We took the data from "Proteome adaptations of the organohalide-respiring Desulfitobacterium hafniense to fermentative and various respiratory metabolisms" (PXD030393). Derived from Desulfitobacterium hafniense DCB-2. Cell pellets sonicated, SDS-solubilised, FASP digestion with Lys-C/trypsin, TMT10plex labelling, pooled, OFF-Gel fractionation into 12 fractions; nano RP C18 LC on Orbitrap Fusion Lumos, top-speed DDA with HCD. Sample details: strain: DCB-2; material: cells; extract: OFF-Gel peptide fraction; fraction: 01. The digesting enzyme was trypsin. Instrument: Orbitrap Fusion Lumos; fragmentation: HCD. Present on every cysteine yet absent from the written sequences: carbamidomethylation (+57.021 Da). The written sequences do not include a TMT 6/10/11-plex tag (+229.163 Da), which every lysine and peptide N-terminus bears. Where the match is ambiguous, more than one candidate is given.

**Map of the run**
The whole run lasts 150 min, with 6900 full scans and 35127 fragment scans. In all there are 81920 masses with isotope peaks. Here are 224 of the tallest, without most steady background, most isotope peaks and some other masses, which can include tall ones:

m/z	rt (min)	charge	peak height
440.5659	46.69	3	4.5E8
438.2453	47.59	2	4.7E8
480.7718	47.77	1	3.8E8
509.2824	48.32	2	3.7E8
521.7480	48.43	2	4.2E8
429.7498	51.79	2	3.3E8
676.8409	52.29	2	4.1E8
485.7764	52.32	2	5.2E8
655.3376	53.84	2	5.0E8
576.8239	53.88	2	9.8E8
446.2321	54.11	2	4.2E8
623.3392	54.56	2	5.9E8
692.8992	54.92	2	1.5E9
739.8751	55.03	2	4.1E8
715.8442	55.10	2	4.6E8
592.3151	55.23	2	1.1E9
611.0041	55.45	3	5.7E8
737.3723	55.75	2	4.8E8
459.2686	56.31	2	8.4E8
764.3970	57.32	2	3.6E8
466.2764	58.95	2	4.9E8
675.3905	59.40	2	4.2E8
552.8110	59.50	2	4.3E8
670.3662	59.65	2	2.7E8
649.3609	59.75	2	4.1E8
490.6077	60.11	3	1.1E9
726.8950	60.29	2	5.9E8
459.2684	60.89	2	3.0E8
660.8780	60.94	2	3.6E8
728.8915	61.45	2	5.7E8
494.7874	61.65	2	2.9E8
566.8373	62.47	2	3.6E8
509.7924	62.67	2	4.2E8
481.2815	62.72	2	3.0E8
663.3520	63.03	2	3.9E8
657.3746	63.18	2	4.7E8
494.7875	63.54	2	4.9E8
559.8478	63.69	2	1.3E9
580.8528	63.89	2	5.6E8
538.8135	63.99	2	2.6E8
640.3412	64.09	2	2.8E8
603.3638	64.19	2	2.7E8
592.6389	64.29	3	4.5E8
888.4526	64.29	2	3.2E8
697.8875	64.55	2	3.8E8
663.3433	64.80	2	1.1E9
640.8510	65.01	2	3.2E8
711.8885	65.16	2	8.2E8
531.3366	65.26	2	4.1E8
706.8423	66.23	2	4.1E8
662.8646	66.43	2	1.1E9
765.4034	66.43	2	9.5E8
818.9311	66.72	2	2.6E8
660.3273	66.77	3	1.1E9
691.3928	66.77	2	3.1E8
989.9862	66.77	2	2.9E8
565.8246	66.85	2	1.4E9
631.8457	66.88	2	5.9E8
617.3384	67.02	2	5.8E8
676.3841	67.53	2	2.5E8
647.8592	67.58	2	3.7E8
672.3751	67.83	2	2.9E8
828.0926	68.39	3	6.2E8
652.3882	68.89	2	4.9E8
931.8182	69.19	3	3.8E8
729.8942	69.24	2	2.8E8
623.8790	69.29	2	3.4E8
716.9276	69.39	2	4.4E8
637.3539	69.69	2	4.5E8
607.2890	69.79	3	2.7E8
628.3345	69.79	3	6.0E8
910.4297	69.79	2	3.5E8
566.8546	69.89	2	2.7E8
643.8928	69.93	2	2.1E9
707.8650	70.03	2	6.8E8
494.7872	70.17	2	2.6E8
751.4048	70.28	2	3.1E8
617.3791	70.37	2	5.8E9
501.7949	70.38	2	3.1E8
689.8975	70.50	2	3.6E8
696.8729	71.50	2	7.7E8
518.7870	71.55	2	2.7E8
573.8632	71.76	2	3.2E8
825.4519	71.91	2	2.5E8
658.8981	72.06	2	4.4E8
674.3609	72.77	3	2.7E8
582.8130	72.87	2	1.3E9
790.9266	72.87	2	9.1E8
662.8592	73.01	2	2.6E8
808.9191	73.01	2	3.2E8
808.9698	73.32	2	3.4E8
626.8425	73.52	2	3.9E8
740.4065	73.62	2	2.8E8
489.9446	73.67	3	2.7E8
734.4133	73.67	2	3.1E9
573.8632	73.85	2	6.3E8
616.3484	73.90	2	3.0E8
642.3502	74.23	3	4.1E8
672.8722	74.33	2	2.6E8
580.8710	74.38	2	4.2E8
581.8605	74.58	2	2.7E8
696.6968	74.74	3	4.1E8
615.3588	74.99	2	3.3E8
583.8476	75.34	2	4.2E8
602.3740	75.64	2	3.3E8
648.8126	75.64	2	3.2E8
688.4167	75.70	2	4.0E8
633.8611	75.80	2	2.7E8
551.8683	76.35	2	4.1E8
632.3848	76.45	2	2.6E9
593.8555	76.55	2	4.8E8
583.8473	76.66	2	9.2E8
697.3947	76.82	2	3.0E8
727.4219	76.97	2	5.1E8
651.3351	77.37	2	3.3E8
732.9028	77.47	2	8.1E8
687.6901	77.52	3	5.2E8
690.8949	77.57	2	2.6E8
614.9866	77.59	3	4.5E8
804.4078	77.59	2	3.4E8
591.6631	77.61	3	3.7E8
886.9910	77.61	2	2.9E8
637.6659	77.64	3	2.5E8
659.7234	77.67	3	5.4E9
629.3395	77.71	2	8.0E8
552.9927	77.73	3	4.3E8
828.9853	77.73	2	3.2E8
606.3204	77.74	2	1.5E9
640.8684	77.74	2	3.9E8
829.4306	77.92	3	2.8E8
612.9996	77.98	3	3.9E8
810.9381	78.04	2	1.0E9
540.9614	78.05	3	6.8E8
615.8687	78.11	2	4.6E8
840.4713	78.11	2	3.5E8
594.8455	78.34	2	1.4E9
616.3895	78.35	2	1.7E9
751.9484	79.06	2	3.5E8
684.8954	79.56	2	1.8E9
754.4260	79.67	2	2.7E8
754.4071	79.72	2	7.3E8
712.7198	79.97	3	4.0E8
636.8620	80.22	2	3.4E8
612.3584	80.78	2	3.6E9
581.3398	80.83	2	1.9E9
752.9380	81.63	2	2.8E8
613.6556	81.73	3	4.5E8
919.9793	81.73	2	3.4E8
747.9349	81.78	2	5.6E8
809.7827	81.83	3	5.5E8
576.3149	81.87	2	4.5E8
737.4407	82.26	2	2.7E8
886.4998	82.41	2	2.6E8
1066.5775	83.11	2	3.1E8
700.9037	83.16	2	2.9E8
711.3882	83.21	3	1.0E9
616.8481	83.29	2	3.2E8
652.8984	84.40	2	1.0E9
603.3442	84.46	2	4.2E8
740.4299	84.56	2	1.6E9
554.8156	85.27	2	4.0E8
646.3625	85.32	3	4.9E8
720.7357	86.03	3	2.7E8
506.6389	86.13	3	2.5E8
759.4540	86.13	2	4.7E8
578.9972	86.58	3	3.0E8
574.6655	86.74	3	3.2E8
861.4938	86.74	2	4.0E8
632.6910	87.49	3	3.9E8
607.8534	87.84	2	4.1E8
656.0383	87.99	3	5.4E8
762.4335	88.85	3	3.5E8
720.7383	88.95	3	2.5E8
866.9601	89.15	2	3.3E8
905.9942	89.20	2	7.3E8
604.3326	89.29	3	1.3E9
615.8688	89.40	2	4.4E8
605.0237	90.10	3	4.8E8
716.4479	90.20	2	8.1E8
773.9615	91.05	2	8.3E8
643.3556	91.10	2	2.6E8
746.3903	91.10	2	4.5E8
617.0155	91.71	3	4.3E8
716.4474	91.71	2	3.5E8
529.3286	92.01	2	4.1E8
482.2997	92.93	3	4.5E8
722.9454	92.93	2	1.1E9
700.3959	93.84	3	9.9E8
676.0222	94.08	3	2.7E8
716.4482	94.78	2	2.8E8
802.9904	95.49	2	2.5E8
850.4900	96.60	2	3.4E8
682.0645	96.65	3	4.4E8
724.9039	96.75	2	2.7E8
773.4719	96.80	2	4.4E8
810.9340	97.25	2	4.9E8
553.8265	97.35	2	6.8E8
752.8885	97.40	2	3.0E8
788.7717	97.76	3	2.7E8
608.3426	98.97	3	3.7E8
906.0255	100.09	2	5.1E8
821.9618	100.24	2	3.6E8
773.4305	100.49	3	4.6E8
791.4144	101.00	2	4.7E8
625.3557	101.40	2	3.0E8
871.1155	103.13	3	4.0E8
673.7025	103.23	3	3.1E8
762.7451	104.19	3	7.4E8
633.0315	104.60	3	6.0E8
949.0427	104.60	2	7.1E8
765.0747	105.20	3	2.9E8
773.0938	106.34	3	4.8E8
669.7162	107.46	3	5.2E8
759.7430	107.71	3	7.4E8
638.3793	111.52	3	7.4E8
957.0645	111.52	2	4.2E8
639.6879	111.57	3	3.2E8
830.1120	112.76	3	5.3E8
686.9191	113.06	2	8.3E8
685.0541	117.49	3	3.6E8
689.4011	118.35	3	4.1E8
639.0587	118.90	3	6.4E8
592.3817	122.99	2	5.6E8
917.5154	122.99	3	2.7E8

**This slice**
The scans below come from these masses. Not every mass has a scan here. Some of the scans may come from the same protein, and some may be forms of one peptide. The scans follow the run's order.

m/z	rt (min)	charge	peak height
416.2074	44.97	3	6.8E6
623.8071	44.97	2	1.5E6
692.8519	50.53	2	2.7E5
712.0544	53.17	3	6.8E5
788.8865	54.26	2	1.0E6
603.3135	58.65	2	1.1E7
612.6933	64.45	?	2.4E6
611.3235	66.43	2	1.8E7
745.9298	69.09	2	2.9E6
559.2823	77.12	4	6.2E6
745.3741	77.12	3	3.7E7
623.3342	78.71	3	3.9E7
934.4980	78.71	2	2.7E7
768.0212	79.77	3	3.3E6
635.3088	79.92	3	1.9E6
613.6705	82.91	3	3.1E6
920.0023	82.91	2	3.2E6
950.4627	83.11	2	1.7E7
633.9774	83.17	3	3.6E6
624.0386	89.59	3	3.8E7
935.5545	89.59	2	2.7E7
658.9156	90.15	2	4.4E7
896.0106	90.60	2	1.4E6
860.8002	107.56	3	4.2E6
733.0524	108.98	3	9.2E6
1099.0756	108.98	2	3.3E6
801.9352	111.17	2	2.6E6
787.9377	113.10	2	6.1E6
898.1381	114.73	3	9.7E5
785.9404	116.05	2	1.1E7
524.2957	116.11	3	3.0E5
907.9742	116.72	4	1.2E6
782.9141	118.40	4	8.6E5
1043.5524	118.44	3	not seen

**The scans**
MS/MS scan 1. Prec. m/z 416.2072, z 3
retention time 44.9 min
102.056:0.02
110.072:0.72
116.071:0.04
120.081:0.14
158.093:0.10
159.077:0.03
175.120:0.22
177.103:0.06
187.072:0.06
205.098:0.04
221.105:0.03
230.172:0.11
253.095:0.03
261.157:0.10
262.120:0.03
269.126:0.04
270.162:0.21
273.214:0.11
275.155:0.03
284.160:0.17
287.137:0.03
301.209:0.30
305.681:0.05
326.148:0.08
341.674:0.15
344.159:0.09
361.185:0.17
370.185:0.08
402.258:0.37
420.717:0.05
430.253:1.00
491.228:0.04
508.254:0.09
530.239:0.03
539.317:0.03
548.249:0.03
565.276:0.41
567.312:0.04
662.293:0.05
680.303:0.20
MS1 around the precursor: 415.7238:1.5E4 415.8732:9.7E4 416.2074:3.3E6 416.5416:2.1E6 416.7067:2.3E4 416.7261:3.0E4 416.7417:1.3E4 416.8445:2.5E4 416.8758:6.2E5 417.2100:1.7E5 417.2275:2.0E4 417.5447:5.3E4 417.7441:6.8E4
ID: AEHDGFGER (99%)
Protein: Leucine--tRNA ligase (leuS, B8FUR3)
Matched peaks: Imm-E at 102.056 | Imm-H at 110.072 | Imm-F at 120.081 | y1-NH3 at 158.093 | int. GE-CO at 159.077 | y1 at 175.120 | int. GF-CO at 177.103 | int. GE at 187.072 | int. GF at 205.098 | whole tag at 230.172 | int. HD at 253.095 | int. GFG at 262.120 | a1 at 273.214 | b3-H2O^2 at 275.155 | b3^2 at 284.160 | y2-NH3 at 287.137 | b1 at 301.209 | b4^2 at 341.674 | y3-NH3 at 344.159 | y3 at 361.185 | b5^2 at 370.185 | a2 at 402.258 | b2 at 430.253 | y4-NH3 at 491.228 | y4 at 508.254 | a3 at 539.317 | y5-NH3 at 548.249 | y5 at 565.276 | b3 at 567.312 | y6-H2O at 662.293 | y6 at 680.303

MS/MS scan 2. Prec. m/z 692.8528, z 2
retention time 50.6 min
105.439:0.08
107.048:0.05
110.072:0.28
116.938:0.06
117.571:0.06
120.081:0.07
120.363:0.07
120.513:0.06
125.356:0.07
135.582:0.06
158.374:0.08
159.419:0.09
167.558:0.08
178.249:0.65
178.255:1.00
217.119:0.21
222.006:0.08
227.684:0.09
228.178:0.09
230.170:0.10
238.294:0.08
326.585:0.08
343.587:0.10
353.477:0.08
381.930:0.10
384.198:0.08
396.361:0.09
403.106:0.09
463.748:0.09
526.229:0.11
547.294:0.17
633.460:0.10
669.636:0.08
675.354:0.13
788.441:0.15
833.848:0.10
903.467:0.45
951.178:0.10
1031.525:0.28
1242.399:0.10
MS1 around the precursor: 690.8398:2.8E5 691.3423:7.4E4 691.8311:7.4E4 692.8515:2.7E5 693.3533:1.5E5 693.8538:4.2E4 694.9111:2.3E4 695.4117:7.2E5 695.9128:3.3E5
ID: SETQIDQHPT (99%)
Protein: Glutamyl-tRNA reductase (hemA, B8G2M3)
Matched peaks: Imm-H at 110.072 | y2 at 217.119 | whole tag at 230.170 | b3 at 547.294 | b4 at 675.354 | b5 at 788.441 | b6 at 903.467 | b7 at 1031.525

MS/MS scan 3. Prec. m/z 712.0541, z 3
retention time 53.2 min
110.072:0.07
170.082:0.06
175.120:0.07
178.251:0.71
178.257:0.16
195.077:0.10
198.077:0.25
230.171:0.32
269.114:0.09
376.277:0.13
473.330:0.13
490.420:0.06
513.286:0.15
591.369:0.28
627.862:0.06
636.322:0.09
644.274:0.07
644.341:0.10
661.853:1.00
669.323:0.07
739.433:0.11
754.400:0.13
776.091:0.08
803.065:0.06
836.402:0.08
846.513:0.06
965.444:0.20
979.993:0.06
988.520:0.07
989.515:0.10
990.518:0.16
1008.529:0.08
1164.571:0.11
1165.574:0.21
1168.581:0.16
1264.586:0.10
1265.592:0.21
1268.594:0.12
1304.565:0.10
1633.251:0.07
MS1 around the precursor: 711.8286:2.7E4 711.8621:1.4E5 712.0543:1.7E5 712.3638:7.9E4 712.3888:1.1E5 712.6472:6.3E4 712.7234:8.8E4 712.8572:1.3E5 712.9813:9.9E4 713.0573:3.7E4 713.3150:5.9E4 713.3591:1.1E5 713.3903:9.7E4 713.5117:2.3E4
ID: DYQAEEHSDKPK (90%)
Protein: Leucine--tRNA ligase (leuS, B8FUR3)
Matched peaks: Imm-H at 110.072 | whole tag at 230.171 | y1 at 376.277 | y2 at 473.330 | b3 at 636.322 | b9-NH3^2 at 644.274 | b5 at 836.402 | b6 at 965.444 | b9 at 1304.565

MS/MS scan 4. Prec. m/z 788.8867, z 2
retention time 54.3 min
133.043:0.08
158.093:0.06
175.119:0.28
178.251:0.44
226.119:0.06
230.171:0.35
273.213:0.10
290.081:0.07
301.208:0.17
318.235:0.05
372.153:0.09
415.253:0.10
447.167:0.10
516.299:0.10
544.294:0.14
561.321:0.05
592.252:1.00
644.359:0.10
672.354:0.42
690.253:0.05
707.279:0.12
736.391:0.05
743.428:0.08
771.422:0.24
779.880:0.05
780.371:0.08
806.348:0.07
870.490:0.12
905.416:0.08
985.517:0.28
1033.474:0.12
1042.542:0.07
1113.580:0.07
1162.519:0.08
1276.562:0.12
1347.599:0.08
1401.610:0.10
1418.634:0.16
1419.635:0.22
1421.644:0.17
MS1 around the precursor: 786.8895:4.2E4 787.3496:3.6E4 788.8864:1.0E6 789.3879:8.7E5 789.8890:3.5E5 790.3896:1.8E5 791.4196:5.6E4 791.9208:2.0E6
ID: ANEQVVDGACER (99%)
Protein: Leucine--tRNA ligase (leuS, B8FUR3)
Matched peaks: Imm-C(cam) at 133.043 | y1-NH3 at 158.093 | y1 at 175.119 | whole tag at 230.171 | a1 at 273.213 | int. CE at 290.081 | b1 at 301.208 | int. NEQ at 372.153 | b2 at 415.253 | y3-NH3 at 447.167 | a3 at 516.299 | b3 at 544.294 | y5 at 592.252 | a4 at 644.359 | b4 at 672.354 | y6-NH3 at 690.253 | y6 at 707.279 | a5 at 743.428 | b5 at 771.422 | precursor-H2O^2 at 779.880 | precursor-NH3^2 at 780.371 | y7 at 806.348 | b6 at 870.490 | y8 at 905.416 | b7 at 985.517 | y9 at 1033.474 | b8 at 1042.542 | b9 at 1113.580 | y10 at 1162.519 | y11 at 1276.562

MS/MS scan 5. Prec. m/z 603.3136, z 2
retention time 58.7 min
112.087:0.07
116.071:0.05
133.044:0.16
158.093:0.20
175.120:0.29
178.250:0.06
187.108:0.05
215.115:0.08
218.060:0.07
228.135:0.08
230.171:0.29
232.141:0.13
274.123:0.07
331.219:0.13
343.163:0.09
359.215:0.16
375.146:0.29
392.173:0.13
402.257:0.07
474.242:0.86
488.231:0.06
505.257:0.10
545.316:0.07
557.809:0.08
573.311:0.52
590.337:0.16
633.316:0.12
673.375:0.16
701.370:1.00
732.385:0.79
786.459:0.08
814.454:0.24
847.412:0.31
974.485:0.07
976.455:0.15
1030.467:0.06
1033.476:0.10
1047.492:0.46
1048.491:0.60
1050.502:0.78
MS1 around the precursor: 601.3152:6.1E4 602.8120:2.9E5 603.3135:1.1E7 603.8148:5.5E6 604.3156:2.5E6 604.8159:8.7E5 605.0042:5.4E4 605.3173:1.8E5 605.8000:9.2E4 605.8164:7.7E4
ID: EDVQICGR (99%)
Protein: Phage portal protein (Dhaf_4805, B8FZ48)
Matched peaks: Imm-R-NH3 at 112.087 | Imm-C(cam) at 133.044 | y1-NH3 at 158.093 | y1 at 175.120 | y2-NH3 at 215.115 | int. CG at 218.060 | int. VQ at 228.135 | whole tag at 230.171 | y2 at 232.141 | int. IC at 274.123 | a1 at 331.219 | int. DVQ at 343.163 | b1 at 359.215 | y3-NH3 at 375.146 | y3 at 392.173 | b2 at 474.242 | y4-NH3 at 488.231 | y4 at 505.257 | a3 at 545.316 | b3 at 573.311 | y5 at 633.316 | a4 at 673.375 | b4 at 701.370 | y6 at 732.385 | a5 at 786.459 | b5 at 814.454 | y7 at 847.412 | b6 at 974.485

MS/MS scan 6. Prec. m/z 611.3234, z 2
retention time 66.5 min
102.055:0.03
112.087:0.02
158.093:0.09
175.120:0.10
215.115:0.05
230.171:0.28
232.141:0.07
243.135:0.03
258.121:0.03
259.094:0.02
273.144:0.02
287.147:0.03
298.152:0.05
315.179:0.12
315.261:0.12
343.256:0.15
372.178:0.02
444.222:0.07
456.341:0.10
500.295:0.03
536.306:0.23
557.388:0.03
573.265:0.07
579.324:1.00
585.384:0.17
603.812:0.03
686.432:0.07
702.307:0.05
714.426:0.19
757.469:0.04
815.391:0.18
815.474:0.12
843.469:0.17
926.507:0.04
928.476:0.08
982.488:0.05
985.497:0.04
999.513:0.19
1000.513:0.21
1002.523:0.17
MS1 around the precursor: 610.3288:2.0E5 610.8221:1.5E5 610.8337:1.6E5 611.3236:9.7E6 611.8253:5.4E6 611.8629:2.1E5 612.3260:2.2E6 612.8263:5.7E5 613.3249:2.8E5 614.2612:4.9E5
ID: ILEEEM[+15.9949]GR (99%)
Protein: Glutamyl-tRNA reductase (hemA, B8G2M3)
Matched peaks: Imm-E at 102.055 | Imm-R-NH3 at 112.087 | y1-NH3 at 158.093 | y1 at 175.120 | y2-NH3 at 215.115 | whole tag at 230.171 | y2 at 232.141 | y3-CH4SO at 315.179 | a1 at 315.261 | b1 at 343.256 | int. LEE at 372.178 | y4-CH4SO at 444.222 | b2 at 456.341 | a3 at 557.388 | y5-CH4SO at 573.265 | precursor-CH4SO^2 at 579.324 | b3 at 585.384 | a4 at 686.432 | y6-CH4SO at 702.307 | b4 at 714.426 | y7-CH4SO at 815.391 | a5 at 815.474 | b5 at 843.469 | b6-CH4SO at 926.507

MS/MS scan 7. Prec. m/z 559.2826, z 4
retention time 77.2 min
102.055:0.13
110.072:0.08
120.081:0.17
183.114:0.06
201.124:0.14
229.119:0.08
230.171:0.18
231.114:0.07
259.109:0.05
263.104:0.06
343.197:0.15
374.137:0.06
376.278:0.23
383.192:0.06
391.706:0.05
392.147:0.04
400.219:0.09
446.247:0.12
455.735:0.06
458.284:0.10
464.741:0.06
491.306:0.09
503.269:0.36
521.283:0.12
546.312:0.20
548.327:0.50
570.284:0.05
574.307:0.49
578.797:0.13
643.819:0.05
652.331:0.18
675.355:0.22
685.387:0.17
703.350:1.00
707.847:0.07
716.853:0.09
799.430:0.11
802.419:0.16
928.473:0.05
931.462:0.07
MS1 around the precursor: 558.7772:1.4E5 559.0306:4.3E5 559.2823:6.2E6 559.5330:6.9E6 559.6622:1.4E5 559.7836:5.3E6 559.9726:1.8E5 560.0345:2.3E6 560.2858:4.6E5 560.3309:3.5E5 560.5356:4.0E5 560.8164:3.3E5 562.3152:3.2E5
ID: SEGAEVEFDLENHGDK (99%)
Protein: Leucine--tRNA ligase (leuS, B8FUR3)
Matched peaks: Imm-E at 102.055 | Imm-H at 110.072 | Imm-F at 120.081 | int. EV-CO at 201.124 | int. EV at 229.119 | whole tag at 230.171 | int. FD at 263.104 | y4^2 at 343.197 | int. EFD-H2O at 374.137 | y1 at 376.278 | y5-NH3^2 at 391.706 | int. EFD at 392.147 | y5^2 at 400.219 | b2 at 446.247 | y6-H2O^2 at 455.735 | y6^2 at 464.741 | y2 at 491.306 | b3 at 503.269 | y7^2 at 521.283 | a4 at 546.312 | y3 at 548.327 | y8-NH3^2 at 570.284 | b4 at 574.307 | y8^2 at 578.797 | y9-NH3^2 at 643.819 | y9^2 at 652.331 | a5 at 675.355 | y4 at 685.387 | b5 at 703.350 | y10-H2O^2 at 707.847 | y10^2 at 716.853 | y5 at 799.430 | b6 at 802.419 | y6 at 928.473 | b7 at 931.462

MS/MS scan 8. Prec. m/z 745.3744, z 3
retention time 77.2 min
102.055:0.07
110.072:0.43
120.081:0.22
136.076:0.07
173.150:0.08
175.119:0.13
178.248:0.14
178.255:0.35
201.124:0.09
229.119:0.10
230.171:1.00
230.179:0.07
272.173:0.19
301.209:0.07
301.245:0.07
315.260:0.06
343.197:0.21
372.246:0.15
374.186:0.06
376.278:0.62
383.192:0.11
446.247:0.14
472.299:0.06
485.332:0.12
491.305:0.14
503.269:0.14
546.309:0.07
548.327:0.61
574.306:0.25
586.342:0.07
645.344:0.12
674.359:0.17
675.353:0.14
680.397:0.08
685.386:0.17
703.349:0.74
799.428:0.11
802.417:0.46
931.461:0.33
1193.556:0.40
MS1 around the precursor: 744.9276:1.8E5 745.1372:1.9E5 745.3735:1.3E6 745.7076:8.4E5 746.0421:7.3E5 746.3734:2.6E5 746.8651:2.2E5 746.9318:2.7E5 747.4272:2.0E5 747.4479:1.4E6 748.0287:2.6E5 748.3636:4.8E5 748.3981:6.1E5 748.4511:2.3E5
Same neutral mass as scan 7, at another charge and at about the same time. Recurring here: scan 7's b6, b7, y1, y2, y3, y4, y4^2 and y5.
ID: SEGAEVEFDLENHGDK (99%)
Protein: Leucine--tRNA ligase (leuS, B8FUR3)
Matched peaks: Imm-E at 102.055 | Imm-H at 110.072 | Imm-F at 120.081 | int. EV-CO at 201.124 | int. EV at 229.119 | whole tag at 230.171 | y4^2 at 343.197 | y1 at 376.278 | b2 at 446.247 | y2 at 491.305 | b3 at 503.269 | a4 at 546.309 | y3 at 548.327 | b4 at 574.306 | a5 at 675.353 | y4 at 685.386 | b5 at 703.349 | y5 at 799.428 | b6 at 802.417 | b7 at 931.461 | b9 at 1193.556

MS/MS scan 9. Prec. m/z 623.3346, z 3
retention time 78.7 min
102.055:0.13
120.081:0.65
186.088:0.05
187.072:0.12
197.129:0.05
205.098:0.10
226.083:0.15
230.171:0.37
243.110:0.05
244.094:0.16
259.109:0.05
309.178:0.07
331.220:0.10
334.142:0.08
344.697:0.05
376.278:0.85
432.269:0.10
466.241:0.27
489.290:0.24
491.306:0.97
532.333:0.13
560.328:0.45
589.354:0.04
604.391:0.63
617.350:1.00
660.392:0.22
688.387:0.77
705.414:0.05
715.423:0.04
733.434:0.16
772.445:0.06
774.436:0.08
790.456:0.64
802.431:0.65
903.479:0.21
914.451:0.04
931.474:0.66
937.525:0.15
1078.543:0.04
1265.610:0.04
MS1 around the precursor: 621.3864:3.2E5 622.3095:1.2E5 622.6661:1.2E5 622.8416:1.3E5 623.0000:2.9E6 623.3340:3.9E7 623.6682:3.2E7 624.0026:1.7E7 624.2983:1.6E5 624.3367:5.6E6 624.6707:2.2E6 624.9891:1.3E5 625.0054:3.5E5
ID: TTGAGANEFGELDK (99%)
Protein: Leucine--tRNA ligase (leuS, B8FUR3)
Matched peaks: Imm-E at 102.055 | Imm-F at 120.081 | int. AN at 186.088 | int. GE at 187.072 | int. FG at 205.098 | int. NE-H2O at 226.083 | whole tag at 230.171 | int. GAN at 243.110 | int. NE at 244.094 | b1 at 331.220 | int. EFG at 334.142 | y1 at 376.278 | b2 at 432.269 | b3 at 489.290 | y2 at 491.306 | a4 at 532.333 | b4 at 560.328 | a5 at 589.354 | y3 at 604.391 | b5 at 617.350 | a6 at 660.392 | b6 at 688.387 | y4-H2O at 715.423 | y4 at 733.434 | y5-H2O at 772.445 | a7 at 774.436 | y5 at 790.456 | b7 at 802.431 | a8 at 903.479 | b8-NH3 at 914.451 | b8 at 931.474 | y6 at 937.525 | b9 at 1078.543

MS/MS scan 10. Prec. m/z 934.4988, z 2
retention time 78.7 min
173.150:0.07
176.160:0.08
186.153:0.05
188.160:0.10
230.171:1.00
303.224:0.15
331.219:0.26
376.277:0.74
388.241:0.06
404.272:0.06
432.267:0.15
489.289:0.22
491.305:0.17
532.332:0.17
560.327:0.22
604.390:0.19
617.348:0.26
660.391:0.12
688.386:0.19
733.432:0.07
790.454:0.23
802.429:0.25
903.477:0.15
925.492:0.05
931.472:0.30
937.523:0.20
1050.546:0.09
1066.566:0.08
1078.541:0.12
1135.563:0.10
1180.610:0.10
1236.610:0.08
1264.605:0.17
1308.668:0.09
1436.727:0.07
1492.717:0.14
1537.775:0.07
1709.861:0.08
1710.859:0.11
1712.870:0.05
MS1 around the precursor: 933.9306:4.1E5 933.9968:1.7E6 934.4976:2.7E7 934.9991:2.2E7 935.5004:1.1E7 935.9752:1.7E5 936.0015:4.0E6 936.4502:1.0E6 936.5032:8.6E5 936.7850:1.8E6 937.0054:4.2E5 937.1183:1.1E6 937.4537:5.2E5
The same neutral mass as scan 9, at another charge and at about the same time. Shared peaks include that scan's b8, b9, y1, y2, y3, y4, y5 and y6.
ID: TTGAGANEFGELDK (99%)
Protein: Leucine--tRNA ligase (leuS, B8FUR3)
Matched peaks: whole tag at 230.171 | a1 at 303.224 | b1 at 331.219 | y1 at 376.277 | a2 at 404.272 | b2 at 432.267 | b3 at 489.289 | y2 at 491.305 | a4 at 532.332 | b4 at 560.327 | y3 at 604.390 | b5 at 617.348 | a6 at 660.391 | b6 at 688.386 | y4 at 733.432 | y5 at 790.454 | b7 at 802.429 | a8 at 903.477 | precursor-H2O^2 at 925.492 | b8 at 931.472 | y6 at 937.523 | a9 at 1050.546 | y7 at 1066.566 | b9 at 1078.541 | b10 at 1135.563 | y8 at 1180.610 | a11 at 1236.610 | b11 at 1264.605 | y10 at 1308.668 | y12 at 1436.727 | b13 at 1492.717 | y13 at 1537.775

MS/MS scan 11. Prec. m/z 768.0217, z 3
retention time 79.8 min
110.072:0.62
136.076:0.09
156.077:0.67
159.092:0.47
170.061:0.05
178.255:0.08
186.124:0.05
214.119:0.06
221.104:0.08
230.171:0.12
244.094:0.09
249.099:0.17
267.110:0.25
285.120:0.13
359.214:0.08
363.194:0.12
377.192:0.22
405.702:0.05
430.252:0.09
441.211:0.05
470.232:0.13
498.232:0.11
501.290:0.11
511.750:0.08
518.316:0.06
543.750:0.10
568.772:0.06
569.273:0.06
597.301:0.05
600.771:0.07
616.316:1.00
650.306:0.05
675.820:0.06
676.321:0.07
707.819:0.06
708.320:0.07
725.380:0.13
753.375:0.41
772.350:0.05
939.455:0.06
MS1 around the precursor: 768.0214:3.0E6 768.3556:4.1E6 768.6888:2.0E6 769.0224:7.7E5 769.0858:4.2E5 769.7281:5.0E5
ID: EAADHWM[+15.9949]NVDQYVGGVEH (99%)
Protein: Leucine--tRNA ligase (leuS, B8FUR3)
Matched peaks: Imm-H at 110.072 | Imm-Y at 136.076 | y1 at 156.077 | Imm-W at 159.092 | int. NV-CO at 186.124 | int. NV at 214.119 | whole tag at 230.171 | int. DQ at 244.094 | y2-H2O at 267.110 | y2 at 285.120 | b1 at 359.214 | b5^2 at 377.192 | b2 at 430.252 | y4 at 441.211 | b6^2 at 470.232 | y5 at 498.232 | b3 at 501.290 | b7^2 at 543.750 | y6 at 597.301 | b8^2 at 600.771 | b4 at 616.316 | b9^2 at 650.306 | b10^2 at 707.819 | b10^2+i at 708.320 | a5 at 725.380 | b5 at 753.375 | b6 at 939.455

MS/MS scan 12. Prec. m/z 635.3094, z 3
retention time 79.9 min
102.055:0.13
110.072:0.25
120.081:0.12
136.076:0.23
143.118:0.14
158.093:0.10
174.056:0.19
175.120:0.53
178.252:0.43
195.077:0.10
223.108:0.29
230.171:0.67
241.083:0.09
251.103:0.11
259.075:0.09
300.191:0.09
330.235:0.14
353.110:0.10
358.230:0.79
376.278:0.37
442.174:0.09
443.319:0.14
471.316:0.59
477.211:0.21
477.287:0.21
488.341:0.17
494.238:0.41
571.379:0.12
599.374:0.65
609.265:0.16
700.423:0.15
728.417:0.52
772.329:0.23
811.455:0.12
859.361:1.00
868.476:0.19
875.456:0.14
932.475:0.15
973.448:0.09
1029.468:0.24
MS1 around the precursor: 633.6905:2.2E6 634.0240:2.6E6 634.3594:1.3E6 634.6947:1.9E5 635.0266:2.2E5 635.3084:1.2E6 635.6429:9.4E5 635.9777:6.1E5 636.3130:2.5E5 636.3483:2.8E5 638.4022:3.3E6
ID: QLQEM[+15.9949]GISYDW[+3.9949]ER (90%)
Protein: Leucine--tRNA ligase (leuS, B8FUR3)
Matched peaks: Imm-E at 102.055 | Imm-Y at 136.076 | y1-NH3 at 158.093 | y1 at 175.120 | int. SY-CO at 223.108 | whole tag at 230.171 | int. SY at 251.103 | a1 at 330.235 | b1 at 358.230 | a2 at 443.319 | b2 at 471.316 | y3-NH3 at 477.211 | y3 at 494.238 | a3 at 571.379 | b3 at 599.374 | y4 at 609.265 | a4 at 700.423 | b4 at 728.417 | y5 at 772.329 | b5-CH4SO at 811.455 | y6 at 859.361 | b6-CH4SO at 868.476 | b5 at 875.456 | b6 at 932.475 | y8 at 1029.468

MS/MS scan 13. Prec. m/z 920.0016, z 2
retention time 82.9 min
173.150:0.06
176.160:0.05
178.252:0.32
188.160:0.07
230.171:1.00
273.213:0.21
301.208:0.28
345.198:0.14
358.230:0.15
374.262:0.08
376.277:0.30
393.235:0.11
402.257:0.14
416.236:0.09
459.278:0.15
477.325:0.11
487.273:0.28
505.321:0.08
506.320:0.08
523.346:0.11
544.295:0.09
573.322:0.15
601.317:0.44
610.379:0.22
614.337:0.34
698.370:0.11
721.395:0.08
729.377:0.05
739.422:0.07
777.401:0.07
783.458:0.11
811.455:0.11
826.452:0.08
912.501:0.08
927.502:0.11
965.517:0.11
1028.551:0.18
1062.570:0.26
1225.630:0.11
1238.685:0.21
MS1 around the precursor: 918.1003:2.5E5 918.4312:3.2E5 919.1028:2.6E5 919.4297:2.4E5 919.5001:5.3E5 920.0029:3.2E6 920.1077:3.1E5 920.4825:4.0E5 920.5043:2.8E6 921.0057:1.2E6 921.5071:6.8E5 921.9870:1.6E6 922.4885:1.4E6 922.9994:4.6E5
ID: AGENPLTTSESFK (99%)
Protein: Leucine--tRNA ligase (leuS, B8FUR3)
Matched peaks: whole tag at 230.171 | a1 at 273.213 | b1 at 301.208 | b2 at 358.230 | y1 at 376.277 | a3 at 459.278 | b3 at 487.273 | y2-NH3 at 506.320 | y2 at 523.346 | a4 at 573.322 | b4 at 601.317 | y3 at 610.379 | b5 at 698.370 | y4 at 739.422 | a6 at 783.458 | b6 at 811.455 | y5 at 826.452 | b7 at 912.501 | y6 at 927.502 | y7 at 1028.551 | y9 at 1238.685

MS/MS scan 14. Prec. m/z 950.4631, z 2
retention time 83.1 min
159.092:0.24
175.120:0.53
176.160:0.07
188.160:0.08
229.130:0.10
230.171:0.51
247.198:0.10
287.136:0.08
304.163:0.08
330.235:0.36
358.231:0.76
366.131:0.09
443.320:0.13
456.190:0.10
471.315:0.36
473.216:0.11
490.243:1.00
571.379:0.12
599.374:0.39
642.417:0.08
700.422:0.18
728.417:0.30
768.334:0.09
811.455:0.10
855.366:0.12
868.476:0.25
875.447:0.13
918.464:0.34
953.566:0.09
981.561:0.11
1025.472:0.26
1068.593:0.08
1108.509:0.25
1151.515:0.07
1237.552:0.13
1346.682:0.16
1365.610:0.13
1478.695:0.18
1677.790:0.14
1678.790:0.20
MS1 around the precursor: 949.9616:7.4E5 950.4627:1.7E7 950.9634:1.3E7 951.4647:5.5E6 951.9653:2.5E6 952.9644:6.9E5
Compared with scan 12, the neutral mass is about 3.99 Da lighter. The peaks in common include that scan's b1, b2, b3, b4, b5 and y1. Moved by the same mass: scan 12's y3 to 490.243, y5 to 768.334, y6 to 855.366, y8 to 1025.472.
ID: QLQEM[+15.9949]GISYDWER (99%)
Protein: Leucine--tRNA ligase (leuS, B8FUR3)
Matched peaks: Imm-W at 159.092 | y1 at 175.120 | whole tag at 230.171 | y2-NH3 at 287.136 | y2 at 304.163 | a1 at 330.235 | b1 at 358.231 | int. SYD at 366.131 | a2 at 443.320 | b2 at 471.315 | y3-NH3 at 473.216 | y3 at 490.243 | a3 at 571.379 | b3 at 599.374 | a4 at 700.422 | b4 at 728.417 | y5 at 768.334 | b5-CH4SO at 811.455 | y6 at 855.366 | b6-CH4SO at 868.476 | b5 at 875.447 | precursor-CH4SO^2 at 918.464 | b7-CH4SO at 981.561 | y8 at 1025.472 | b8-CH4SO at 1068.593 | y9-CH4SO at 1108.509 | y10-CH4SO at 1237.552 | b10-CH4SO at 1346.682 | y11-CH4SO at 1365.610 | y12-CH4SO at 1478.695

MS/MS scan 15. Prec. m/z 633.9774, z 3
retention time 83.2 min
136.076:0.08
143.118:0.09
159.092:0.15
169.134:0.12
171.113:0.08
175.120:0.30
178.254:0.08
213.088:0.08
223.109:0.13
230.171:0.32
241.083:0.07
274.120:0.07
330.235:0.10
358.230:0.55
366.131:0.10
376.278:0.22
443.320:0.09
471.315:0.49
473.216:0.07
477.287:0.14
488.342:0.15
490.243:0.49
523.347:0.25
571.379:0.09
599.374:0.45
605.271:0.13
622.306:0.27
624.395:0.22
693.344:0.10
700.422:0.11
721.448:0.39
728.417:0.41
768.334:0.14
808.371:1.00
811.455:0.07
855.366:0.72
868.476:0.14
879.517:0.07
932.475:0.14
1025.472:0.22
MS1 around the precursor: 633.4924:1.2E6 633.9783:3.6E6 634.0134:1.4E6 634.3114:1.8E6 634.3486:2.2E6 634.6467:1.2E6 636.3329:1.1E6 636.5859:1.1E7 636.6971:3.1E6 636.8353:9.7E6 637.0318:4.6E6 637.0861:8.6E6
The same neutral mass as scan 14, at another charge and at about the same time. Recurring here: that scan's b2, b3, b4, y1, y3, y5, y6 and y8.
ID: QLQEM[+15.9949]GISYDWER (99%)
Protein: Leucine--tRNA ligase (leuS, B8FUR3)
Matched peaks: Imm-Y at 136.076 | int. GI-CO at 143.118 | Imm-W at 159.092 | int. GI at 171.113 | y1 at 175.120 | whole tag at 230.171 | a1 at 330.235 | b1 at 358.230 | int. SYD at 366.131 | a2 at 443.320 | b2 at 471.315 | y3-NH3 at 473.216 | y3 at 490.243 | a3 at 571.379 | b3 at 599.374 | y4 at 605.271 | a4 at 700.422 | b4 at 728.417 | y5 at 768.334 | b5-CH4SO at 811.455 | y6 at 855.366 | b6-CH4SO at 868.476 | b6 at 932.475 | y8 at 1025.472

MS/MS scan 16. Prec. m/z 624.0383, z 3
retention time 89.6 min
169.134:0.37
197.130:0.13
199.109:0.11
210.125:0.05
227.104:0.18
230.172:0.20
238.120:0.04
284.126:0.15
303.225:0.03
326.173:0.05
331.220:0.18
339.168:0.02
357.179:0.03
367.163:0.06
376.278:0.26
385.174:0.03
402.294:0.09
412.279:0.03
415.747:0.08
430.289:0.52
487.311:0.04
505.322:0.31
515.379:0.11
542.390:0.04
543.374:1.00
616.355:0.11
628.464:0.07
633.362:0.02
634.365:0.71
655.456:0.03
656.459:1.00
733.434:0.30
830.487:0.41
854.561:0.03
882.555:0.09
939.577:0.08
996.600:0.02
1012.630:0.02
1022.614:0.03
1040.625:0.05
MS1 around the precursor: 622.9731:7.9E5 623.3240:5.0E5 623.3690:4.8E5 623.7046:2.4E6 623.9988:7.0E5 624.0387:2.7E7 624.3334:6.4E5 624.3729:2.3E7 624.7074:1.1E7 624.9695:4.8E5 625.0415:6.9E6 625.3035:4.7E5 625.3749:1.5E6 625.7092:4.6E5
ID: TVILPEGTPVEEK (99%)
Protein: Leucine--tRNA ligase (leuS, B8FUR3)
Matched peaks: int. PV-CO at 169.134 | int. PV at 197.130 | int. TP at 199.109 | int. PE at 227.104 | whole tag at 230.172 | int. PEG at 284.126 | a1 at 303.225 | int. PVE at 326.173 | b1 at 331.220 | y1 at 376.278 | int. PEGT at 385.174 | a2 at 402.294 | b2-H2O at 412.279 | y5^2 at 415.747 | b2 at 430.289 | y2-H2O at 487.311 | y2 at 505.322 | a3 at 515.379 | b3 at 543.374 | y3-H2O at 616.355 | a4 at 628.464 | y3 at 634.365 | b4 at 656.459 | y4 at 733.434 | y5 at 830.487 | a6 at 854.561 | b6 at 882.555 | b7 at 939.577 | a8 at 1012.630 | b8-H2O at 1022.614 | b8 at 1040.625

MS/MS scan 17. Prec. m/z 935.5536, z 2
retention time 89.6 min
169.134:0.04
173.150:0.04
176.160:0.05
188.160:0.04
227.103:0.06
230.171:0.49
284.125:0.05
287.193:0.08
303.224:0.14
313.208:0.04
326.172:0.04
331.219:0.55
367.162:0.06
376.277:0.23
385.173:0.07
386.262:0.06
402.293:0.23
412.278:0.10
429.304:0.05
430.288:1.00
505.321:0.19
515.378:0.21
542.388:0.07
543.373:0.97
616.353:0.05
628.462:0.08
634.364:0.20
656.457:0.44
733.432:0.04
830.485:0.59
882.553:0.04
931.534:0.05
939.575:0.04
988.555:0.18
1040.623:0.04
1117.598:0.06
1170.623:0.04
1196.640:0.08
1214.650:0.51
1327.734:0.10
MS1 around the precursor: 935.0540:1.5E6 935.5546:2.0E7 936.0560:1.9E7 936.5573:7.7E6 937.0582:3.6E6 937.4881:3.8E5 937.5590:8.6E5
The same neutral mass as scan 16, in a different charge state and at about the same time. The peaks in common include scan 16's b6, b7, b8, y1, y2, y3, y4 and y5.
ID: TVILPEGTPVEEK (99%)
Protein: Leucine--tRNA ligase (leuS, B8FUR3)
Matched peaks: int. PE at 227.103 | whole tag at 230.171 | int. PEG at 284.125 | a1 at 303.224 | int. PVE at 326.172 | b1 at 331.219 | y1 at 376.277 | int. PEGT at 385.173 | a2 at 402.293 | b2-H2O at 412.278 | b2 at 430.288 | y2 at 505.321 | a3 at 515.378 | b3 at 543.373 | y3-H2O at 616.353 | a4 at 628.462 | y3 at 634.364 | b4 at 656.457 | y4 at 733.432 | y5 at 830.485 | b6 at 882.553 | y6 at 931.534 | b7 at 939.575 | y7 at 988.555 | b8 at 1040.623 | y8 at 1117.598 | y9-H2O at 1196.640 | y9 at 1214.650 | y10 at 1327.734

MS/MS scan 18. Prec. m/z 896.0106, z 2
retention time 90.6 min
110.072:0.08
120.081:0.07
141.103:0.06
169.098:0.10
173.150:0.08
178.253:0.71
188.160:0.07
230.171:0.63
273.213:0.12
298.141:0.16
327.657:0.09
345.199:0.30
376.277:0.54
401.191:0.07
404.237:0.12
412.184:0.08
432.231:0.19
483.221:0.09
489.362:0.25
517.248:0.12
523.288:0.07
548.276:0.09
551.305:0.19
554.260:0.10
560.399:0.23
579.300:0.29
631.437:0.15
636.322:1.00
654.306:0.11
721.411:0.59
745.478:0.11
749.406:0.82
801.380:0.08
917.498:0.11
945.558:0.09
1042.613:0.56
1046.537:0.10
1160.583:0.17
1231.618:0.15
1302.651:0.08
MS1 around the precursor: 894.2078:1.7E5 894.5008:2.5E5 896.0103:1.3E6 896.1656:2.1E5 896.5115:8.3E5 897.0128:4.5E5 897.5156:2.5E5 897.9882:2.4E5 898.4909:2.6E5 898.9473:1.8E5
ID: DSFGLPAENAAIK (99%)
Protein: Leucine--tRNA ligase (leuS, B8FUR3)
Matched peaks: Imm-F at 120.081 | int. PA-CO at 141.103 | int. PA at 169.098 | whole tag at 230.171 | int. PAE at 298.141 | b1 at 345.199 | y1 at 376.277 | a2 at 404.237 | int. PAEN at 412.184 | b2 at 432.231 | int. PAENA at 483.221 | y2 at 489.362 | a3 at 551.305 | int. PAENAA at 554.260 | y3 at 560.399 | b3 at 579.300 | y4 at 631.437 | b4 at 636.322 | a5 at 721.411 | y5 at 745.478 | b5 at 749.406 | b7 at 917.498 | y7 at 945.558 | y8 at 1042.613 | b8 at 1046.537 | b9 at 1160.583 | b10 at 1231.618 | b11 at 1302.651

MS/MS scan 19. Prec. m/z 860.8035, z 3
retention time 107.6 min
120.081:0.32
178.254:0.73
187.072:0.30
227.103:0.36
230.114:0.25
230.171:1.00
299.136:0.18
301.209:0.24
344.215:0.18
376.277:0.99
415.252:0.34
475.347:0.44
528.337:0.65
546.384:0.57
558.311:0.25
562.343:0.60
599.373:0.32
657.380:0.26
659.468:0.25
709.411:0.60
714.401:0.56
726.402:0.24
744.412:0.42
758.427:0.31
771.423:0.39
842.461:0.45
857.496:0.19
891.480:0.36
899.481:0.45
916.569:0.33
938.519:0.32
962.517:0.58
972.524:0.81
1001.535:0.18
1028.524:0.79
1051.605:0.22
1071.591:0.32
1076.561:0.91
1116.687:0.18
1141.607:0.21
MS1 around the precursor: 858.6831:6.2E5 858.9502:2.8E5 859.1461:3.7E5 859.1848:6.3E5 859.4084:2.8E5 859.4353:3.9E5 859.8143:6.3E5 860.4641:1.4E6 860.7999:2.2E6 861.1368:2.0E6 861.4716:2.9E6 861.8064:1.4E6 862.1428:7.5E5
ID: NAIADGAGELTQSALTQFGEK picked at isotope +1 (99%)
Protein: Membrane dipeptidase (Dhaf_3100, B8G062)
Matched peaks: Imm-F at 120.081 | int. AD at 187.072 | int. TQ at 230.114 | whole tag at 230.171 | b1 at 344.215 | y1 at 376.277 | b2 at 415.252 | b3 at 528.337 | y3 at 562.343 | b4 at 599.373 | y4 at 709.411 | b5 at 714.401 | b6 at 771.423 | b7 at 842.461 | b8 at 899.481 | y6 at 938.519 | b9 at 1028.524 | y7 at 1051.605 | b10 at 1141.607

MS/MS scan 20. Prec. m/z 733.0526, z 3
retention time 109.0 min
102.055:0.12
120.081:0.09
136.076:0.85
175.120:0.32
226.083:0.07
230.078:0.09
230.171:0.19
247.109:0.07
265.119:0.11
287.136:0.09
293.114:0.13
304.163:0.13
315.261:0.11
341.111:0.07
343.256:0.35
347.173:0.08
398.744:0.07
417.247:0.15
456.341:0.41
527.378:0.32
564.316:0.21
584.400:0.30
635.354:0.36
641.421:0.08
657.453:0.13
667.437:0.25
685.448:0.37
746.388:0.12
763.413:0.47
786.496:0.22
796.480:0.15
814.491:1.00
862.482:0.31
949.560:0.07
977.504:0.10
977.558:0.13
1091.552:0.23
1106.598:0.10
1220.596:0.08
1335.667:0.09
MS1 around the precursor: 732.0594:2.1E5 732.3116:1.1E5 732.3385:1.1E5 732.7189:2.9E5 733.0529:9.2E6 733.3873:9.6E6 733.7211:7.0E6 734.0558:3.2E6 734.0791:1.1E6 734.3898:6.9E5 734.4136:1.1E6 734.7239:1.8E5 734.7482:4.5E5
ID: LIAGTEYENDVQAFIER (99%)
Protein: Leucine--tRNA ligase (leuS, B8FUR3)
Matched peaks: Imm-E at 102.055 | Imm-F at 120.081 | Imm-Y at 136.076 | y1 at 175.120 | int. ND at 230.078 | whole tag at 230.171 | int. EY-CO at 265.119 | y2-NH3 at 287.136 | int. EY at 293.114 | y2 at 304.163 | a1 at 315.261 | b1 at 343.256 | int. QAF at 347.173 | y3 at 417.247 | b2 at 456.341 | b3 at 527.378 | y4 at 564.316 | b4 at 584.400 | y5 at 635.354 | a5 at 657.453 | b5-H2O at 667.437 | b5 at 685.448 | y6-NH3 at 746.388 | y6 at 763.413 | a6 at 786.496 | b6-H2O at 796.480 | b6 at 814.491 | y7 at 862.482 | a7 at 949.560 | y8 at 977.504 | b7 at 977.558 | y9 at 1091.552 | b8 at 1106.598 | y10 at 1220.596 | b10 at 1335.667

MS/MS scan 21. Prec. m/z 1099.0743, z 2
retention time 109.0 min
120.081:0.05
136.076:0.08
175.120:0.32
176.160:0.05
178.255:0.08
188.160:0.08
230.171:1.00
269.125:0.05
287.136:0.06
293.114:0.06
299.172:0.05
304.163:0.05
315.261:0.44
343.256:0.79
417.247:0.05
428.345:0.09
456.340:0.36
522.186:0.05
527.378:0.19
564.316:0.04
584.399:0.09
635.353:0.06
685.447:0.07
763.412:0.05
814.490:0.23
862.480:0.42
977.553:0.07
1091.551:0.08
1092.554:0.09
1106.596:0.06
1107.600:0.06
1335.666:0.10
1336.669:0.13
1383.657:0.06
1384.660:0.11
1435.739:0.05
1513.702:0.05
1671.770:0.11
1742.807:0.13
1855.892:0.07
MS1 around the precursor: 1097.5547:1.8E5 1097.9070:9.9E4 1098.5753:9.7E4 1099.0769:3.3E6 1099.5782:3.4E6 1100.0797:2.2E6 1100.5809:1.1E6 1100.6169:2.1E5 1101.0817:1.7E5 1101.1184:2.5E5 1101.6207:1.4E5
The same neutral mass as scan 20, at another charge and at about the same time. The peaks in common include that scan's y1, y2, y3, y4, y5, y6, y7 and y9.
ID: LIAGTEYENDVQAFIER (99%)
Protein: Leucine--tRNA ligase (leuS, B8FUR3)
Matched peaks: Imm-F at 120.081 | Imm-Y at 136.076 | y1 at 175.120 | whole tag at 230.171 | y2-NH3 at 287.136 | int. EY at 293.114 | int. VQA at 299.172 | y2 at 304.163 | a1 at 315.261 | b1 at 343.256 | y3 at 417.247 | a2 at 428.345 | b2 at 456.340 | int. YEND at 522.186 | b3 at 527.378 | y4 at 564.316 | b4 at 584.399 | y5 at 635.353 | b5 at 685.447 | y6 at 763.412 | b6 at 814.490 | y7 at 862.480 | b7 at 977.553 | y9 at 1091.551 | y9+i at 1092.554 | b8 at 1106.596 | b8+i at 1107.600 | b10 at 1335.666 | b10+i at 1336.669 | y11 at 1383.657

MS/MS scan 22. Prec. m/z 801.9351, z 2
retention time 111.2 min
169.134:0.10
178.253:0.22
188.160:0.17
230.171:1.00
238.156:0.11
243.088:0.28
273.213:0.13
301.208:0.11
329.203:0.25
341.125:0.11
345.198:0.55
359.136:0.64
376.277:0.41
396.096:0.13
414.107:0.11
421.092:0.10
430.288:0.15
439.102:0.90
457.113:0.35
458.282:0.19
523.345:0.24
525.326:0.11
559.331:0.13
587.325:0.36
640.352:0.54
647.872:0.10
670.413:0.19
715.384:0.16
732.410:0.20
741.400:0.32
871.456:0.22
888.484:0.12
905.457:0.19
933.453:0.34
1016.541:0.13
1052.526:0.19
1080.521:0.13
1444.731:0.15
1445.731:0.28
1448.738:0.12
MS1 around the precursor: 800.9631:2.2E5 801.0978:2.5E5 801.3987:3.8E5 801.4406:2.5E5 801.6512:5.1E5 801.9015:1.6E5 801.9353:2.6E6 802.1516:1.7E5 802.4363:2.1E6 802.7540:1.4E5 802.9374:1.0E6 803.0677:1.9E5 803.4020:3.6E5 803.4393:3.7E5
ID: DLEQW[+31.9898]FFK (90%)
Protein: Leucine--tRNA ligase (leuS, B8FUR3)
Matched peaks: whole tag at 230.171 | b1 at 345.198 | y1 at 376.277 | a2 at 430.288 | b2 at 458.282 | y2 at 523.345 | a3 at 559.331 | b3 at 587.325 | y3 at 670.413 | b4 at 715.384 | y4-NH3 at 871.456 | y4 at 888.484 | a5 at 905.457 | b5 at 933.453 | y5 at 1016.541 | a6 at 1052.526 | b6 at 1080.521

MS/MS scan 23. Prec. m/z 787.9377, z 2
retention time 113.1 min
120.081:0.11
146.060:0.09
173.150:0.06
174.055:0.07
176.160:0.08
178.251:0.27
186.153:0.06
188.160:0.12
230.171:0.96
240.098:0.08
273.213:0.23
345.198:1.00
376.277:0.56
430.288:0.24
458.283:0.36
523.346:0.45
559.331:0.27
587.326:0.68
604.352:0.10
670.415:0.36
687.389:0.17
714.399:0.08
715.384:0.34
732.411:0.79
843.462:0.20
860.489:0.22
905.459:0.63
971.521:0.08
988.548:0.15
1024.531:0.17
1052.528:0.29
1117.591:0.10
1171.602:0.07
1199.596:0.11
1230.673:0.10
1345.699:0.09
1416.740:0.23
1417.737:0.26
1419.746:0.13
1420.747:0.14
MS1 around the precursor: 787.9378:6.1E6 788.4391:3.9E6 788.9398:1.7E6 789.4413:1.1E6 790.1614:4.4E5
Against scan 22, the neutral mass is about 27.99 Da lighter. The peaks in common include scan 22's b1, b2, b3, b4, y1, y2 and y3. Moved by the same mass: that scan's b5 to 905.459, b6 to 1052.528, y4 to 860.489, y5 to 988.548.
ID: DLEQW[+3.9949]FFK (90%)
Protein: Leucine--tRNA ligase (leuS, B8FUR3)
Matched peaks: Imm-F at 120.081 | whole tag at 230.171 | b1 at 345.198 | y1 at 376.277 | a2 at 430.288 | b2 at 458.283 | y2 at 523.346 | a3 at 559.331 | b3 at 587.326 | y3 at 670.415 | a4 at 687.389 | b4 at 715.384 | y4-NH3 at 843.462 | y4 at 860.489 | b5 at 905.459 | y5-NH3 at 971.521 | y5 at 988.548 | a6 at 1024.531 | b6 at 1052.528 | y6 at 1117.591 | a7 at 1171.602 | b7 at 1199.596 | y7 at 1230.673

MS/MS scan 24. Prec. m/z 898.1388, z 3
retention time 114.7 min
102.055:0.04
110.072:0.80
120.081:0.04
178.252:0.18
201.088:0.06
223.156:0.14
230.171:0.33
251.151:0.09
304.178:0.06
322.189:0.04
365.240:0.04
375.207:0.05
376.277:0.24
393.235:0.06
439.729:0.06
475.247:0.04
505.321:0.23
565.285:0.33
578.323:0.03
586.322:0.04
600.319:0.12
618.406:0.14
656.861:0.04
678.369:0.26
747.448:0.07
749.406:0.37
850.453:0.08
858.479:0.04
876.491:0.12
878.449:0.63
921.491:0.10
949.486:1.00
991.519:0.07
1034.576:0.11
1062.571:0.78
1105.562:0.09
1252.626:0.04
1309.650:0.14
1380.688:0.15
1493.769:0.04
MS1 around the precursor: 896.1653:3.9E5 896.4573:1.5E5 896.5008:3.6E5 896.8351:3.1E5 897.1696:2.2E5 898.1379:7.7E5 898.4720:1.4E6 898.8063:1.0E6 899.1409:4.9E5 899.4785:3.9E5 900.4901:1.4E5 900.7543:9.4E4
ID: YGDLAEALHLAGFNDEEIEK (99%)
Protein: Membrane dipeptidase (Dhaf_3100, B8G062)
Matched peaks: Imm-E at 102.055 | Imm-H at 110.072 | Imm-F at 120.081 | int. AE at 201.088 | int. LH-CO at 223.156 | whole tag at 230.171 | int. LH at 251.151 | int. ALH at 322.189 | a1 at 365.240 | y1 at 376.277 | b1 at 393.235 | y2 at 505.321 | b3 at 565.285 | b9^2 at 600.319 | y3 at 618.406 | b10^2 at 656.861 | b4 at 678.369 | y4 at 747.448 | b5 at 749.406 | a6 at 850.453 | y5-H2O at 858.479 | y5 at 876.491 | b6 at 878.449 | a7 at 921.491 | b7 at 949.486 | y6 at 991.519 | a8 at 1034.576 | b8 at 1062.571 | y7 at 1105.562 | y8 at 1252.626 | y9 at 1309.650 | y10 at 1380.688 | y11 at 1493.769

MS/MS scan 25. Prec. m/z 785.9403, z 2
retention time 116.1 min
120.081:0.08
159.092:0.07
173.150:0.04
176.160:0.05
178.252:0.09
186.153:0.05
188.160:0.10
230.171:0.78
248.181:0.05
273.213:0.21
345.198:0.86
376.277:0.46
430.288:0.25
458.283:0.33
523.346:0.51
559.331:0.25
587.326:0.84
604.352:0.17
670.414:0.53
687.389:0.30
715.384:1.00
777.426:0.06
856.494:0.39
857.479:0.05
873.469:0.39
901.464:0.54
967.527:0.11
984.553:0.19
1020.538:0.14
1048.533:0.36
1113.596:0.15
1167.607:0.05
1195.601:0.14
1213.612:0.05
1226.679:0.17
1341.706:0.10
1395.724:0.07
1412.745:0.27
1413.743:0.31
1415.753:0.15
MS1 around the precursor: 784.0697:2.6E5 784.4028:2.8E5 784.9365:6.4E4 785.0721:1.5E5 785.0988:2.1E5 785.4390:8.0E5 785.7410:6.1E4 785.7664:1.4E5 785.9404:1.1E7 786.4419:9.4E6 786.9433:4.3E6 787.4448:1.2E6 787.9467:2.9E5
Against scan 23, this peptide measures about 3.99 Da lighter. Recurring here: scan 23's b1, b2, b3, b4, y1, y2 and y3. Shifted by that mass: that scan's b5 to 901.464, b6 to 1048.533, b7 to 1195.601, y4 to 856.494, y5 to 984.553.
ID: DLEQWFFK (99%)
Protein: Leucine--tRNA ligase (leuS, B8FUR3)
Matched peaks: Imm-F at 120.081 | Imm-W at 159.092 | whole tag at 230.171 | b1 at 345.198 | y1 at 376.277 | a2 at 430.288 | b2 at 458.283 | y2 at 523.346 | a3 at 559.331 | b3 at 587.326 | y3 at 670.414 | a4 at 687.389 | b4 at 715.384 | precursor-NH3^2 at 777.426 | y4 at 856.494 | a5 at 873.469 | b5 at 901.464 | y5-NH3 at 967.527 | y5 at 984.553 | a6 at 1020.538 | b6 at 1048.533 | y6 at 1113.596 | a7 at 1167.607 | b7 at 1195.601 | y7 at 1226.679

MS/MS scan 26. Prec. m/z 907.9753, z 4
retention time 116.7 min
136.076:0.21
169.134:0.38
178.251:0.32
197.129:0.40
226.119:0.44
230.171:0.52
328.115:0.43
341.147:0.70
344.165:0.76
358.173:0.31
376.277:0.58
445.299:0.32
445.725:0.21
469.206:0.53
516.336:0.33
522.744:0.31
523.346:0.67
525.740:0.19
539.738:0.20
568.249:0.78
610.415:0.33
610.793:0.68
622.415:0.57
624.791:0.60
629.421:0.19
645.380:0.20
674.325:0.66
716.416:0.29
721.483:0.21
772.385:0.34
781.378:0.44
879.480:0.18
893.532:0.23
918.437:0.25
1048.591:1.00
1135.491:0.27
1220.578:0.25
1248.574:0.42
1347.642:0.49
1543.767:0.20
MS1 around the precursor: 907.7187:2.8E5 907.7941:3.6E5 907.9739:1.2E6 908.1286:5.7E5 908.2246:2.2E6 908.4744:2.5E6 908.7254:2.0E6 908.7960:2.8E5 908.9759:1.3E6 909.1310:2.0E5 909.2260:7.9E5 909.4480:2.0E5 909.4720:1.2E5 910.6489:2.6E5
ID: IYCDHCGIVPVPQDQLPVM[+15.9949]LPDDVVFK (70%) or IYCDHCGIVPVP[+15.9949]QDQLPVMLPDDVVFK (10%) or IYCDHCGIVPVPQDQLP[+15.9949]VMLPDDVVFK (10%)
The peaks do not settle the modification site.
Protein: Leucine--tRNA ligase (leuS, B8FUR3)
Matched peaks, assuming the first: Imm-Y at 136.076 | int. VP-CO at 169.134 | int. VP at 197.129 | int. PQ at 226.119 | whole tag at 230.171 | int. PDD at 328.115 | int. PQD at 341.147 | int. PVM[+15.9949] at 344.165 | y1 at 376.277 | int. PQDQ at 469.206 | y2 at 523.346 | b6^2 at 539.738 | b7^2 at 568.249 | y3 at 622.415 | b8^2 at 624.791 | b9^2 at 674.325 | y4 at 721.483 | b11^2 at 772.385 | b4 at 781.378 | b5 at 918.437 | y7 at 1048.591 | b7 at 1135.491 | a8 at 1220.578 | b8 at 1248.574 | b9 at 1347.642 | b11 at 1543.767

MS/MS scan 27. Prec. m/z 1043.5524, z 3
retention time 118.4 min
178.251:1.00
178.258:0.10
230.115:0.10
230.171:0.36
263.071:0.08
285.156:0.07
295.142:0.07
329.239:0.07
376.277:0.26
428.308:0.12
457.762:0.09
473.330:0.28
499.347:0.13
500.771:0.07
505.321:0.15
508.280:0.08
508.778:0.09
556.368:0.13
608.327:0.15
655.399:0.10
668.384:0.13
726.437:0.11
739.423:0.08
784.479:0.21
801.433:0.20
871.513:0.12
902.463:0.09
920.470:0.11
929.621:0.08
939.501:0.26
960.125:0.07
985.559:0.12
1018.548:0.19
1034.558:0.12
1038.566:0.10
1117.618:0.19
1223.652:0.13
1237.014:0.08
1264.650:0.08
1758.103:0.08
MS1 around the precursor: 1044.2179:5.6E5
ID: VVAGLDSM[+15.9949]VM[+15.9949]GETQILGQVAEAYEK (99%)
Protein: Glutamyl-tRNA reductase (hemA, B8G2M3)
Matched peaks: whole tag at 230.171 | int. GQV at 285.156 | b1 at 329.239 | y1 at 376.277 | b2 at 428.308 | b3 at 499.347 | y2 at 505.321 | b4 at 556.368 | y3 at 668.384 | y4 at 739.423 | b6 at 784.479 | b7 at 871.513 | y6 at 939.501 | b8 at 1018.548 | y7 at 1038.566 | b9 at 1117.618 | y9 at 1223.652 | b10 at 1264.650

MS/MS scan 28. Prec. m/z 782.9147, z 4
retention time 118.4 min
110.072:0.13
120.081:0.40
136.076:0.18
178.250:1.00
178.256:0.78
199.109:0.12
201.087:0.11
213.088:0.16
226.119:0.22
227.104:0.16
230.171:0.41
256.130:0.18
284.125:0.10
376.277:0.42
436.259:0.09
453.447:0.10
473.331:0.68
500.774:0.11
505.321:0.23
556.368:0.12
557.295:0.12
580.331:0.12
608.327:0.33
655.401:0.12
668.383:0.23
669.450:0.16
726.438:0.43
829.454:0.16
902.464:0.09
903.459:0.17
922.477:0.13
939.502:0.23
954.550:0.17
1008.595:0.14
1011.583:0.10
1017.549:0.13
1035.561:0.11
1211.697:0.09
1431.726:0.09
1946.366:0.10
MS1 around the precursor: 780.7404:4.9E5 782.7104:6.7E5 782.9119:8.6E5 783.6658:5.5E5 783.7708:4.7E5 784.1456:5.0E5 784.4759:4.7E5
The same neutral mass as scan 27, in a different charge state and at about the same time. The peaks in common include that scan's b4, y1, y2, y3 and y6.
ID: VVAGLDSM[+15.9949]VM[+15.9949]GETQILGQVAEAYEK (90%)
Protein: Glutamyl-tRNA reductase (hemA, B8G2M3)
Matched peaks: Imm-Y at 136.076 | whole tag at 230.171 | y1 at 376.277 | y2 at 505.321 | b4 at 556.368 | y3 at 668.383 | b5 at 669.450 | y6-NH3 at 922.477 | y6 at 939.502 | b8-CH4SO at 954.550

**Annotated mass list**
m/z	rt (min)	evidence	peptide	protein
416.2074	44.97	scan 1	AEHDGFGER	leuS
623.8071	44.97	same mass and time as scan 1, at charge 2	AEHDGFGER	leuS
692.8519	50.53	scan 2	SETQIDQHPT	hemA
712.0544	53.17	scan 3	DYQAEEHSDKPK	leuS
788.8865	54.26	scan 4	ANEQVVDGACER	leuS
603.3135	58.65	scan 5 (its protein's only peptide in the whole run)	EDVQICGR	Phage portal protein (B8FZ48) (rests on one peptide)
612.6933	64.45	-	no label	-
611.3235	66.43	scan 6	ILEEEM[+15.9949]GR	hemA
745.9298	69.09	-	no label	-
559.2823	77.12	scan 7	SEGAEVEFDLENHGDK	leuS
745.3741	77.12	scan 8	SEGAEVEFDLENHGDK	leuS
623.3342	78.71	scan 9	TTGAGANEFGELDK	leuS
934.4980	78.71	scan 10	TTGAGANEFGELDK	leuS
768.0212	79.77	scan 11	EAADHWM[+15.9949]NVDQYVGGVEH	leuS
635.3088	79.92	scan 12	QLQEM[+15.9949]GISYDW[+3.9949]ER	leuS
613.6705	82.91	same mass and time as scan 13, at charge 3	AGENPLTTSESFK	leuS
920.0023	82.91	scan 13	AGENPLTTSESFK	leuS
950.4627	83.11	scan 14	QLQEM[+15.9949]GISYDWER	leuS
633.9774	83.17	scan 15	QLQEM[+15.9949]GISYDWER	leuS
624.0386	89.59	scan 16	TVILPEGTPVEEK	leuS
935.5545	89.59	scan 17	TVILPEGTPVEEK	leuS
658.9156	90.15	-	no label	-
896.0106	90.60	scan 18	DSFGLPAENAAIK	leuS
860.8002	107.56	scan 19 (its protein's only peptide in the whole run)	NAIADGAGELTQSALTQFGEK picked at isotope +1	Membrane dipeptidase (B8G062) (rests on one peptide)
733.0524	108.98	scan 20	LIAGTEYENDVQAFIER	leuS
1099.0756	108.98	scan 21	LIAGTEYENDVQAFIER	leuS
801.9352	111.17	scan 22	DLEQW[+31.9898]FFK	leuS
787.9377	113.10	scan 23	DLEQW[+3.9949]FFK	leuS
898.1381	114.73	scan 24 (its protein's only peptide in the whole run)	YGDLAEALHLAGFNDEEIEK	Membrane dipeptidase (B8G062) (rests on one peptide)
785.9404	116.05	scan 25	DLEQWFFK	leuS
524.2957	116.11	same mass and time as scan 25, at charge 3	DLEQWFFK	leuS
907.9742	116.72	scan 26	IYCDHCGIVPVPQDQLPVM[+15.9949]LPDDVVFK (site uncertain)	leuS
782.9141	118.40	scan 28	VVAGLDSM[+15.9949]VM[+15.9949]GETQILGQVAEAYEK	hemA
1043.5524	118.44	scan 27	VVAGLDSM[+15.9949]VM[+15.9949]GETQILGQVAEAYEK	hemA

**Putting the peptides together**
- Scans 1, 3, 4, 7, 8, 9, 10, 11, 12, 13, 14, 15, 16, 17, 18, 20, 21, 22, 23, 25 and 26: 13 peptides of Leucine--tRNA ligase (leuS, B8FUR3). These scans cover residues 23-34, 80-92, 111-123, 167-178, 187-194, 227-242, 271-287, 361-373, 409-417, 441-480, 524-541 and 650-663 of its 827 residues.
- Scans 2, 6, 27 and 28: 3 peptides of Glutamyl-tRNA reductase (hemA, B8G2M3). These scans cover residues 103-127, 154-163 and 324-331 of its 443 residues.
- Scans 19 and 24: 2 peptides of Membrane dipeptidase (Dhaf_3100, B8G062). These scans cover residues 138-158 and 281-300 of its 315 residues.